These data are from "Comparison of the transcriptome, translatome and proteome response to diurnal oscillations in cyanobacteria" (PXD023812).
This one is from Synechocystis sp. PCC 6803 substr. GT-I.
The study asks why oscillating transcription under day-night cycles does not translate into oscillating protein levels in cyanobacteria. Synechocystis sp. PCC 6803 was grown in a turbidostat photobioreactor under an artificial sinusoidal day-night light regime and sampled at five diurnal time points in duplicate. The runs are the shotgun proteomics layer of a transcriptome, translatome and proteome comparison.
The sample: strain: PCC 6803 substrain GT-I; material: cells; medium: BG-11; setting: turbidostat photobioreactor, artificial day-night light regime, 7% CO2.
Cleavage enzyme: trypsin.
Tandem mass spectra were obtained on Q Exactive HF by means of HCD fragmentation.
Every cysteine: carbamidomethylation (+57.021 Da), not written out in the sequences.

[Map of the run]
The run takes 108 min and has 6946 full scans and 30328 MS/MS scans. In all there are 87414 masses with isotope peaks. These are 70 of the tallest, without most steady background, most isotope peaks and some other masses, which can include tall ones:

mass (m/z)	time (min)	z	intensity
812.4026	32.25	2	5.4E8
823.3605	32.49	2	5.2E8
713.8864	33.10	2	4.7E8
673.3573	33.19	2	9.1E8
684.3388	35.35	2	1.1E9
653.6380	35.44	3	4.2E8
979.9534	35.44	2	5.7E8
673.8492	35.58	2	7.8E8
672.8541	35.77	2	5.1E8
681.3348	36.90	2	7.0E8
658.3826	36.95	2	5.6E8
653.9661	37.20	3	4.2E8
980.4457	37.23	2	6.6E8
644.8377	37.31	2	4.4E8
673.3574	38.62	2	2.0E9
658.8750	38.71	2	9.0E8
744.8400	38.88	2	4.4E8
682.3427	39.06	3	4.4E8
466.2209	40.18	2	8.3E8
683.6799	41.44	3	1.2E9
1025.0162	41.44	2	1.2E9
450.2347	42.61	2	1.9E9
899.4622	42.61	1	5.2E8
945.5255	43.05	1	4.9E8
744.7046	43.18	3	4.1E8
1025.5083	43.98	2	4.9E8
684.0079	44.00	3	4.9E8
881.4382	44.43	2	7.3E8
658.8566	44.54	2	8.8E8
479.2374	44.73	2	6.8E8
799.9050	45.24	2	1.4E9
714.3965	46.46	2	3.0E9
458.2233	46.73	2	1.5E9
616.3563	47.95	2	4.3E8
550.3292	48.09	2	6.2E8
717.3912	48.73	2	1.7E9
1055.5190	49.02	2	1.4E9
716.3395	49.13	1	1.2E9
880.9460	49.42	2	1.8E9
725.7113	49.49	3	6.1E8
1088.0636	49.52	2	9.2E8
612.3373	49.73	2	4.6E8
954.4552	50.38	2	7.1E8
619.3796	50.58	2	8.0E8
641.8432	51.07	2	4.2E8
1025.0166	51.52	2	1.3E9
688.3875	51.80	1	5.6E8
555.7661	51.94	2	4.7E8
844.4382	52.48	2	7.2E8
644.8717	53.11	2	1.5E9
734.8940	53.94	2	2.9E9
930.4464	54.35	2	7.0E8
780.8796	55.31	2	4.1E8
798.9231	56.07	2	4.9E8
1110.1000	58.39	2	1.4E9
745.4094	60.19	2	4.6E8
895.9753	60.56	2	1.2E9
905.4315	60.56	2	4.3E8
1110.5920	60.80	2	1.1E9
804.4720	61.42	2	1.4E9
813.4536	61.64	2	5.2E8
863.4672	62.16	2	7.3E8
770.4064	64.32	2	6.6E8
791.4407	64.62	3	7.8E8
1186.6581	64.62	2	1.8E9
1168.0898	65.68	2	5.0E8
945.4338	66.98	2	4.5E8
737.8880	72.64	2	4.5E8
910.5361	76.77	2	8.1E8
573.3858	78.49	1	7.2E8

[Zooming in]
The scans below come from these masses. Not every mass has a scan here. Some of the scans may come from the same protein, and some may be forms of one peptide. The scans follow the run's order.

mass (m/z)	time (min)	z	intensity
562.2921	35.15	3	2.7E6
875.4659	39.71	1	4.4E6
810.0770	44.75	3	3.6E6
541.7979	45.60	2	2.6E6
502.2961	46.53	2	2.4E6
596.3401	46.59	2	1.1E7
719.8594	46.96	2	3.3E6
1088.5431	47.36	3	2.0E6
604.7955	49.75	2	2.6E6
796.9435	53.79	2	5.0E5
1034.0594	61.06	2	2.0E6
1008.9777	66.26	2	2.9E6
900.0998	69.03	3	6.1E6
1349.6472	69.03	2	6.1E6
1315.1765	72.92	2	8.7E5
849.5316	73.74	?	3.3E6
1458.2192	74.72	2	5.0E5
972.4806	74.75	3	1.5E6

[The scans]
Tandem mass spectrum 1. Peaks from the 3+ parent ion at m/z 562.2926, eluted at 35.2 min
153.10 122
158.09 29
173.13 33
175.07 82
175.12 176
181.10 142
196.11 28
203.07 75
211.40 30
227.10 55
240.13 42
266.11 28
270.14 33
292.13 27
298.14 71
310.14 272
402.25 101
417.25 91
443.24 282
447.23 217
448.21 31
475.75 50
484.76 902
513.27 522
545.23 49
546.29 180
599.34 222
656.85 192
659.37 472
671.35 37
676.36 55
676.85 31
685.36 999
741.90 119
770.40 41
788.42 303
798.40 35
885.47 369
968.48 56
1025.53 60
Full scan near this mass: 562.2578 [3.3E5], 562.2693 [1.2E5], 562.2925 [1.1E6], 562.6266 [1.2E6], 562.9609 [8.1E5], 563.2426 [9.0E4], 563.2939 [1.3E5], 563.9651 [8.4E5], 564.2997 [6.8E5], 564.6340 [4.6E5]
Rank 1: DSIGN(deam)GSIIRPGDVQR
Certainty: 90%
From: Putative quercetin 2,3-dioxygenase sll1773 (sll1773, P73623)
Peak identities:
175.12 → y1
402.25 → y3
671.35 → y6
599.34 → y11²⁺
656.85 → y12²⁺
685.36 → y13²⁺
741.90 → y14²⁺
203.07 → b2
158.09 → y1-NH3
676.36 → y13-H2O²⁺
676.85 → y13-NH3²⁺
298.14 → b3-H2O
175.07 → a2

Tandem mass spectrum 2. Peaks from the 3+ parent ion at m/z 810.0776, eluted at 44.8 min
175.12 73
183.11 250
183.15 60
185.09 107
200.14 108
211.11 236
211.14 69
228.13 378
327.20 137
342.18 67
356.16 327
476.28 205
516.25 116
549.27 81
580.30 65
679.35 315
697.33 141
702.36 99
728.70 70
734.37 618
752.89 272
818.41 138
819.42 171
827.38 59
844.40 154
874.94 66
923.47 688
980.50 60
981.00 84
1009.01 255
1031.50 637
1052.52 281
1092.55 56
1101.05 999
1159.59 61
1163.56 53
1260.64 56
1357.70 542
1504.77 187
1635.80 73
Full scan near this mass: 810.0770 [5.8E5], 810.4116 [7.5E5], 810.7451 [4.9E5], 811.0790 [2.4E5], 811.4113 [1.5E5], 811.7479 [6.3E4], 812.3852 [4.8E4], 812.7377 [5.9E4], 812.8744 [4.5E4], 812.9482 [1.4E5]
Rank 1: LNPSGNPLMFPTKPDEVDTTVR
Certainty: 99%
From: Slr1270 protein (slr1270, P74182)
Peak identities:
175.12 → y1
476.28 → y4
819.42 → y7
1031.50 → y9
516.25 → y9²⁺
1159.59 → y10
580.30 → y10²⁺
1260.64 → y11
1357.70 → y12
679.35 → y12²⁺
1504.77 → y13
752.89 → y13²⁺
1635.80 → y14
818.41 → y14²⁺
874.94 → y15²⁺
923.47 → y16²⁺
980.50 → y17²⁺
1009.01 → y18²⁺
1052.52 → y19²⁺
1101.05 → y20²⁺
734.37 → y20³⁺
228.13 → b2
211.11 → b2-NH3
200.14 → a2
183.15 → int PL-CO
185.09 → int PS
211.14 → int PL
327.20 → int PTK
342.18 → int PLM
356.16 → int NPSG
981.00 → y17²⁺ M+1

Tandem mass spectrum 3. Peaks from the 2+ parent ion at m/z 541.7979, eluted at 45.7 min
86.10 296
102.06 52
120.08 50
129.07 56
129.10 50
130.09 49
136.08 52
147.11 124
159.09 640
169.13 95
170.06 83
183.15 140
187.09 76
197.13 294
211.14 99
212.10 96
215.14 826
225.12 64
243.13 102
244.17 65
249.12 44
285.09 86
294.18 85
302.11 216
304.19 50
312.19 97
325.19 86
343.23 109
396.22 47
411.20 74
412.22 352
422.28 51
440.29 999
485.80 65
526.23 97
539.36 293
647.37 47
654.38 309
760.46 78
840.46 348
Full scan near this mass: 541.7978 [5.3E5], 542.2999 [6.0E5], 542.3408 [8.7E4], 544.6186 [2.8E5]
Rank 1: EIWDVPPVK
Certainty: 99%
From: Alpha-1,4 glucan phosphorylase (glgP, P73546)
Peak identities:
147.11 → y1
343.23 → y3
440.29 → y4
539.36 → y5
654.38 → y6
840.46 → y7
243.13 → b2
129.10 → y1-H2O
130.09 → y1-NH3
422.28 → y4-H2O
412.22 → y7-NH3²⁺
225.12 → b2-H2O
411.20 → b3-H2O
526.23 → b4-H2O
102.06 → a1
215.14 → a2
169.13 → int VP-CO
197.13 → int VP
294.18 → int VPP
302.11 → int WD
86.10 → imm(L/I)
159.09 → imm(W)

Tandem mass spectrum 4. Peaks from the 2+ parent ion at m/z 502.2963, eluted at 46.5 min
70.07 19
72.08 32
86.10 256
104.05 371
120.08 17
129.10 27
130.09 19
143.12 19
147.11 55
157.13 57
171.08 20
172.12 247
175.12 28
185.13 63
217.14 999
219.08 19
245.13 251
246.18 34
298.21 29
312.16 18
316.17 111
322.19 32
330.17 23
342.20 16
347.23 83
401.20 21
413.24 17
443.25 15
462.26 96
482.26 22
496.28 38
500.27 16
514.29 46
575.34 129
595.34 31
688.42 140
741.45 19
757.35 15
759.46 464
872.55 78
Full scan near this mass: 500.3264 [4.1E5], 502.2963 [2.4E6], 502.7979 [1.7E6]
Rank 1: MLALIDTVK
Certainty: 99%
From: Slr0651 protein (slr0651, P74560)
Peak identities:
147.11 → y1
246.18 → y2
347.23 → y3
462.26 → y4
575.34 → y5
688.42 → y6
759.46 → y7
872.55 → y8
245.13 → b2
316.17 → b3
129.10 → y1-H2O
130.09 → y1-NH3
741.45 → y7-H2O
217.14 → a2
157.13 → int LA-CO
185.13 → int LA
298.21 → int LAL
312.16 → int IDT-H2O
330.17 → int IDT
342.20 → int LID
413.24 → int ALID
443.25 → int LIDT
72.08 → imm(V)
86.10 → imm(L/I)
104.05 → imm(M)

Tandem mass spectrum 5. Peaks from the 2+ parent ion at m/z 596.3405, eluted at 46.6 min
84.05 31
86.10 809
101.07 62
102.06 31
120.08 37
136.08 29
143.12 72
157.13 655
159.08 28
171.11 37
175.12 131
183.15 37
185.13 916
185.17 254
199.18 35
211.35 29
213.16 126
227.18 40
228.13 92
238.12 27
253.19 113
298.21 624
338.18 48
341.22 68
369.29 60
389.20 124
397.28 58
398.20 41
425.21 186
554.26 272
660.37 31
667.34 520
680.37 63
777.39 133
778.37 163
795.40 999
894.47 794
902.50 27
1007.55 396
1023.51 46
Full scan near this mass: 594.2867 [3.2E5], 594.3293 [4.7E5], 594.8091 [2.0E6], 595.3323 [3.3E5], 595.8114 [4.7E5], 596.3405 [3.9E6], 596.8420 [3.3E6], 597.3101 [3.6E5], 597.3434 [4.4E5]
Rank 1: ALLVQLESYR
Certainty: 99%
From: GDP-L-fucose synthase (fcl, P72585)
Peak identities:
175.12 → y1
338.18 → y2
425.21 → y3
554.26 → y4
667.34 → y5
795.40 → y6
398.20 → y6²⁺
894.47 → y7
1007.55 → y8
185.13 → b2
298.21 → b3
397.28 → b4
777.39 → y6-H2O
778.37 → y6-NH3
389.20 → y6-H2O²⁺
157.13 → a2
369.29 → a4
185.17 → int LV-CO
199.18 → int LL-CO
213.16 → int LV
227.18 → int LL
228.13 → int VQ
341.22 → int LVQ
84.05 → imm(E-H2O)
86.10 → imm(L/I)
101.07 → imm(Q)
102.06 → imm(E)
136.08 → imm(Y)

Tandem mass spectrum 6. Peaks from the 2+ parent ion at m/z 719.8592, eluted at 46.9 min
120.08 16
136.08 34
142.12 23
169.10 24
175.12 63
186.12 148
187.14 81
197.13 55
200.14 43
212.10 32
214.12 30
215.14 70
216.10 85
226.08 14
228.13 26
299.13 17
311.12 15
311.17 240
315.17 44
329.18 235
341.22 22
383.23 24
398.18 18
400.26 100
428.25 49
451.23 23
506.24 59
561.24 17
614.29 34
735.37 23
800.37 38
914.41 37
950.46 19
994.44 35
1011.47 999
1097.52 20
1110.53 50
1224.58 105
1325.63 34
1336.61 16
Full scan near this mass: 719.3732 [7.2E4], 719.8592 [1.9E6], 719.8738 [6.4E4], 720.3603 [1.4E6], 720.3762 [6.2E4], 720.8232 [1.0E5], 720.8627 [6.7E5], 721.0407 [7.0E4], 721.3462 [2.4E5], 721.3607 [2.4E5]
Rank 1: ITNVPNWYFER
Certainty: 99%
From: Uncharacterized protein sll0944 (sll0944, P77971)
Peak identities:
175.12 → y1
451.23 → y3
614.29 → y4
800.37 → y5
914.41 → y6
1011.47 → y7
506.24 → y7²⁺
1110.53 → y8
1224.58 → y9
1325.63 → y10
215.14 → b2
329.18 → b3
428.25 → b4
994.44 → y7-NH3
197.13 → b2-H2O
311.17 → b3-H2O
187.14 → a2
400.26 → a4
186.12 → int NV-CO
212.10 → int PN
214.12 → int NV
216.10 → int TN
315.17 → int TNV
398.18 → int PNW
561.24 → int PNWY
120.08 → imm(F)
136.08 → imm(Y)

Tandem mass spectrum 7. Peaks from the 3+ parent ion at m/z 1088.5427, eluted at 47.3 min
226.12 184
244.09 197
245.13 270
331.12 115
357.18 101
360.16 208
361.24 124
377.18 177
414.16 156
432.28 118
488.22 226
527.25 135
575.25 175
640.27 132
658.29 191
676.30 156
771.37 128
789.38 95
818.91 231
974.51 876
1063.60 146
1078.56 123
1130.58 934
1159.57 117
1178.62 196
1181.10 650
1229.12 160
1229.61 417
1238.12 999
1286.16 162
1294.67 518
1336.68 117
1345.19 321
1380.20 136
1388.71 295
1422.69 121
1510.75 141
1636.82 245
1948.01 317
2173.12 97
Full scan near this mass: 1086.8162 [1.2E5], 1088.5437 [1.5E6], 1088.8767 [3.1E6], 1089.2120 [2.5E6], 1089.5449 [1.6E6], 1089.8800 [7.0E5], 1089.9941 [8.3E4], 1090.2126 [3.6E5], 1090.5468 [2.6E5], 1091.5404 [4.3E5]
Rank 1: MIDQSTLNTSPQPTITIEDDRTGMSVATLK
Certainty: 99%
From: Alpha-1,4 glucan phosphorylase (glgP, P73546)
Peak identities:
361.24 → y3
432.28 → y4
1063.60 → y10
1178.62 → y11
1422.69 → y13
1636.82 → y15
818.91 → y15²⁺
1948.01 → y18
974.51 → y18²⁺
2173.12 → y20
1130.58 → y21²⁺
1181.10 → y22²⁺
1238.12 → y23²⁺
1294.67 → y24²⁺
1345.19 → y25²⁺
1388.71 → y26²⁺
245.13 → b2
360.16 → b3
488.22 → b4
575.25 → b5
676.30 → b6
789.38 → b7
1078.56 → y20-NH3²⁺
1229.12 → y23-H2O²⁺
1286.16 → y24-NH3²⁺
1336.68 → y25-NH3²⁺
1380.20 → y26-NH3²⁺
658.29 → b6-H2O
771.37 → b7-H2O
226.12 → int PQ
244.09 → int DQ
331.12 → int DQS
357.18 → int IDQ
1229.61 → y23-H2O²⁺ M+1

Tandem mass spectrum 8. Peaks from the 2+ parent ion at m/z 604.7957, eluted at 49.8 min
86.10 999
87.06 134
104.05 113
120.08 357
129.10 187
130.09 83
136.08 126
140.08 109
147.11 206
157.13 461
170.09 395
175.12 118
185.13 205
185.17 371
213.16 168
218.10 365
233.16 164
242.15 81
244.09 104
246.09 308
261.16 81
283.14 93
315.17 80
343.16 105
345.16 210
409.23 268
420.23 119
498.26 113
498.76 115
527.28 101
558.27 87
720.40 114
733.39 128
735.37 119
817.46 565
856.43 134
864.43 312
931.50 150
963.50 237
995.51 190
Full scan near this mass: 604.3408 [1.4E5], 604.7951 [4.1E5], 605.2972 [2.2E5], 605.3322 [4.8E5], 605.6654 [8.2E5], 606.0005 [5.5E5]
Rank 1: NMVMEAIAMAK
Certainty: 99%
From: Slr1104 protein (slr1104, P72748)
Peak identities:
147.11 → y1
420.23 → y4
733.39 → y7
864.43 → y8
963.50 → y9
246.09 → b2
345.16 → b3
129.10 → y1-H2O
130.09 → y1-NH3
87.06 → a1
218.10 → a2
86.10 → imm(L/I)
104.05 → imm(M)

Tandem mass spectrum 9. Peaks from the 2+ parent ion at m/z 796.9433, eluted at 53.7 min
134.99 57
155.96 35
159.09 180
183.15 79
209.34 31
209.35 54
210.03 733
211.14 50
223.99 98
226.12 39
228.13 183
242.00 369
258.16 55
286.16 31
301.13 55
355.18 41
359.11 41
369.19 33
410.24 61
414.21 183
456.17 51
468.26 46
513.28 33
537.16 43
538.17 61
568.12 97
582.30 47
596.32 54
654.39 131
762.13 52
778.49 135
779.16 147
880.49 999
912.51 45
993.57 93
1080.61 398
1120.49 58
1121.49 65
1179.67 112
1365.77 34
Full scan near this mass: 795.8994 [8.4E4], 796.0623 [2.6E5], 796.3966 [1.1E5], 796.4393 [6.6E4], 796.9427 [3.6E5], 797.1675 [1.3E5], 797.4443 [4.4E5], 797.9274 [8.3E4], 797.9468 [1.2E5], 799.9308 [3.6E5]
Rank 1: LNWVSIPEPTAPIR
Certainty: 90%
From: tRNA-specific 2-thiouridylase MnmA (mnmA, P73755)
Peak identities:
654.39 → y6
880.49 → y8
993.57 → y9
1080.61 → y10
1179.67 → y11
228.13 → b2
414.21 → b3
513.28 → b4
582.30 → b5-H2O
183.15 → int IP-CO
211.14 → int IP
258.16 → int WV-CO
286.16 → int WV
301.13 → int NW
159.09 → imm(W)

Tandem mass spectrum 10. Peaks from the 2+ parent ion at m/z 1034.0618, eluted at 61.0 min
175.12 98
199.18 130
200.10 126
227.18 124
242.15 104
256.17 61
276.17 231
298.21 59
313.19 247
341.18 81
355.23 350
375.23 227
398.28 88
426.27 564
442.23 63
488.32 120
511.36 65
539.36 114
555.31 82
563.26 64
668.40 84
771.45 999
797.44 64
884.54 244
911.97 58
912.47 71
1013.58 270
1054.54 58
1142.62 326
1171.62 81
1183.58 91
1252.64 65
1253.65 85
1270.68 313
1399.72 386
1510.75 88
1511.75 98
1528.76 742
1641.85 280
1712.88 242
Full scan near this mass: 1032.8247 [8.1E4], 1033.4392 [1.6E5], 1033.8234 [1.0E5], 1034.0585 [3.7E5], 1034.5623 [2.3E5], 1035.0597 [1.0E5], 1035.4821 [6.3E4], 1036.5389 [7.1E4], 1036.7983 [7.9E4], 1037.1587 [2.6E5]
Rank 1: ILQAIEEQEELPWLVTR
Certainty: 99%
From: Sll1897 protein (sll1897, P74098)
Peak identities:
175.12 → y1
276.17 → y2
375.23 → y3
488.32 → y4
771.45 → y6
884.54 → y7
1013.58 → y8
1142.62 → y9
1270.68 → y10
1399.72 → y11
1528.76 → y12
1641.85 → y13
1712.88 → y14
227.18 → b2
355.23 → b3
426.27 → b4
539.36 → b5
668.40 → b6
797.44 → b7
1054.54 → b9
1183.58 → b10
1253.65 → y10-NH3
1510.75 → y12-H2O
911.97 → y15-H2O²⁺
199.18 → a2
398.28 → a4
511.36 → a5
200.10 → int QA
242.15 → int LQ
313.19 → int LQA
442.23 → int QAIE
912.47 → y15-H2O²⁺ M+1
1511.75 → y12-H2O M+1

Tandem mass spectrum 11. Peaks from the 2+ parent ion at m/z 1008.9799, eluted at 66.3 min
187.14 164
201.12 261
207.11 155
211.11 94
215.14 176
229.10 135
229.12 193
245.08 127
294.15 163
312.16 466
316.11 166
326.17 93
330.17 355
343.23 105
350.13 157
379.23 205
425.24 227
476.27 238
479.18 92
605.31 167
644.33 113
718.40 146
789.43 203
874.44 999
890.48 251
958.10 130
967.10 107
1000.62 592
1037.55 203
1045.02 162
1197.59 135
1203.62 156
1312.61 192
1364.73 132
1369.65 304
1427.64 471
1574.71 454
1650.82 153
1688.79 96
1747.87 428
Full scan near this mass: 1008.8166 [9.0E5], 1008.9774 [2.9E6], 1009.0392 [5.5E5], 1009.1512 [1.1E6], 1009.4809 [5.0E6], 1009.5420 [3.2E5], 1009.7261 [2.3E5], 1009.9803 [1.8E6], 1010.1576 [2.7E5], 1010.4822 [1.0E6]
Rank 1: EVTLFDDCFTALESLEK
Certainty: 99%
From: tetrahydrofolate synthase (folC, P73842)
Peak identities:
476.27 → y4
605.31 → y5
718.40 → y6
789.43 → y7
890.48 → y8
1037.55 → y9
1197.59 → y10
1312.61 → y11
1427.64 → y12
1574.71 → y13
229.12 → b2
330.17 → b3
211.11 → b2-H2O
312.16 → b3-H2O
425.24 → b4-H2O
201.12 → a2
187.14 → int TL-CO
215.14 → int TL

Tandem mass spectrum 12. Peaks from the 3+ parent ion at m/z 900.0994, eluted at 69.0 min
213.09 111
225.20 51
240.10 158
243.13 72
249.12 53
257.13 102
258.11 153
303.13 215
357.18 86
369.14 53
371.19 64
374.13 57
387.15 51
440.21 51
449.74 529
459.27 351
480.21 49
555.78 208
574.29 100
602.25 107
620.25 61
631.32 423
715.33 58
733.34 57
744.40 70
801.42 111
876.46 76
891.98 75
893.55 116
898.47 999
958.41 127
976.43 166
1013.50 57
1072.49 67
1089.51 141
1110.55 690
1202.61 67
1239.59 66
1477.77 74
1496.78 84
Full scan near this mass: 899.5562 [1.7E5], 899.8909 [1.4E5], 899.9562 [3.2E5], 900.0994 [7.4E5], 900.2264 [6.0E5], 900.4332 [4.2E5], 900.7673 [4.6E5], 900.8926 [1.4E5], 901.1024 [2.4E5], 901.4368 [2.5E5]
Rank 1: EFDLDLNEIIEQEPDPGLGN(deam)GGLGR
Certainty: 99%
From: Alpha-1,4 glucan phosphorylase (glgP, P73546)
Peak identities:
459.27 → y5
574.29 → y6
631.32 → y7
744.40 → y8
801.42 → y9
898.47 → y10
449.74 → y10²⁺
1013.50 → y11
1110.55 → y12
555.78 → y12²⁺
1239.59 → y13
620.25 → b5
733.34 → b6
976.43 → b8
1089.51 → b9
374.13 → b3-H2O
602.25 → b5-H2O
715.33 → b6-H2O
958.41 → b8-H2O
1072.49 → b9-NH3
249.12 → a2
213.09 → int PD
240.10 → int EQ-H2O
243.13 → int EI
258.11 → int EQ
357.18 → int LNE
369.14 → int EQE-H2O
371.19 → int IEQ
387.15 → int EQE
440.21 → int PGLGN(deam)

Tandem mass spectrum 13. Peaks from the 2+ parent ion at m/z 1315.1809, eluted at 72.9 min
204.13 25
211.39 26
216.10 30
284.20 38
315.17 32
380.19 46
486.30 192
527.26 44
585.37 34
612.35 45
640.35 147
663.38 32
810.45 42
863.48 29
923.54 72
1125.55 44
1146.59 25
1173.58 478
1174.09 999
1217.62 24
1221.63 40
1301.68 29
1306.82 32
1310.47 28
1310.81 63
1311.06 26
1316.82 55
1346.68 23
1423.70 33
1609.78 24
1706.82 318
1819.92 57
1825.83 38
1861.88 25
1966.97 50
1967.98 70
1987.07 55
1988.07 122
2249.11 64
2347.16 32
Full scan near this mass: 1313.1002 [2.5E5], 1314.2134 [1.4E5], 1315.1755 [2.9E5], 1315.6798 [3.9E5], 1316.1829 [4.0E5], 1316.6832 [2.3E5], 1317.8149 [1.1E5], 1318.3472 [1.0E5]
Rank 1: GLLPPGQFLPWSDQTEFMVPLTR
Certainty: 99%
From: Slr1104 protein (slr1104, P72748)
Peak identities:
486.30 → y4
585.37 → y5
863.48 → y7
1221.63 → y10
1423.70 → y12
1609.78 → y13
1706.82 → y14
1819.92 → y15
1966.97 → y16
2249.11 → y19
1173.58 → y20²⁺
284.20 → b3
663.38 → b7
810.45 → b8
923.54 → b9
380.19 → int PPGQ
527.26 → int PPGQF
640.35 → int PPGQFL
1174.09 → y20²⁺ M+1
1967.98 → y16 M+1

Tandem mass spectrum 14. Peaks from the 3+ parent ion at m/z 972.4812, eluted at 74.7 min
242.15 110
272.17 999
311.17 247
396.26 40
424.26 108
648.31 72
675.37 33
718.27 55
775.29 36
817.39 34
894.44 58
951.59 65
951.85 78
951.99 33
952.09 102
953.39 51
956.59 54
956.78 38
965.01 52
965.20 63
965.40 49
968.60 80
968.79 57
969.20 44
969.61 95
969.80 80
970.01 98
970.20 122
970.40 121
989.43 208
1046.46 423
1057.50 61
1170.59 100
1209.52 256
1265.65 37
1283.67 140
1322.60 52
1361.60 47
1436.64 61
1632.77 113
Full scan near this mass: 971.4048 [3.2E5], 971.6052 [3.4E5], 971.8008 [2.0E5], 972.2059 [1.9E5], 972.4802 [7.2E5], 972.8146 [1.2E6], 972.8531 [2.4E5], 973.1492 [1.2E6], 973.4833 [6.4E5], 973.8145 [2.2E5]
Rank 1: LQYGFN(deam)GIYLLPVNLYGPEDNFDPR
Certainty: 90%
From: GDP-L-fucose synthase (fcl, P72585)
Peak identities:
272.17 → y2
648.31 → y5
989.43 → y8
1046.46 → y9
1209.52 → y10
1322.60 → y11
1436.64 → y12
1632.77 → y14
242.15 → b2
894.44 → b8
1057.50 → b9
1170.59 → b10
1283.67 → b11
1265.65 → b11-H2O
311.17 → int PVN
424.26 → int LPVN
718.27 → int PEDNFD

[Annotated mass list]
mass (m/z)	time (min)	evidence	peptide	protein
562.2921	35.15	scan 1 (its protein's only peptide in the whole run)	DSIGN(deam)GSIIRPGDVQR	sll1773 (rests on one peptide)
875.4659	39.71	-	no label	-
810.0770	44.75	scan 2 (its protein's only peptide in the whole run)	LNPSGNPLMFPTKPDEVDTTVR	Slr1270 protein (P74182) (rests on one peptide)
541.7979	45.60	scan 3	EIWDVPPVK	glgP
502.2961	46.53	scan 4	MLALIDTVK	Slr0651 protein (P74560)
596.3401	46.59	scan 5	ALLVQLESYR	fcl
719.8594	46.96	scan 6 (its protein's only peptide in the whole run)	ITNVPNWYFER	sll0944 (rests on one peptide)
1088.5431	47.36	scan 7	MIDQSTLNTSPQPTITIEDDRTGMSVATLK	glgP
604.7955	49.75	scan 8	NMVMEAIAMAK	Slr1104 protein (P72748)
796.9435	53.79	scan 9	LNWVSIPEPTAPIR	mnmA
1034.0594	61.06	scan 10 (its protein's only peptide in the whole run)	ILQAIEEQEELPWLVTR	Sll1897 protein (P74098) (rests on one peptide)
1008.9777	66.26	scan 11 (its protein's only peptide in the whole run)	EVTLFDDCFTALESLEK	folC (rests on one peptide)
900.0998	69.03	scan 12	EFDLDLNEIIEQEPDPGLGN(deam)GGLGR	glgP
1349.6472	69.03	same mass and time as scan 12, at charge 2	EFDLDLNEIIEQEPDPGLGN(deam)GGLGR	glgP
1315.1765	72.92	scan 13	GLLPPGQFLPWSDQTEFMVPLTR	Slr1104 protein (P72748)
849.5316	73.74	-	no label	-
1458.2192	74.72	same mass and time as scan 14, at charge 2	LQYGFN(deam)GIYLLPVNLYGPEDNFDPR	fcl
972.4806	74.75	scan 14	LQYGFN(deam)GIYLLPVNLYGPEDNFDPR	fcl

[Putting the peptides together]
- Scans 3, 7 and 12: 3 peptides of Alpha-1,4 glucan phosphorylase (glgP, P73546). These scans cover residues 13-42, 128-152 and 834-842 of its 855 residues.
- Scans 5 and 14: 2 peptides of GDP-L-fucose synthase (fcl, P72585). These scans cover residues 145-179 of its 312 residues.
- Scans 8 and 13: 2 peptides of Slr1104 protein (slr1104, P72748). These scans cover residues 399-421 and 460-470 of its 613 residues.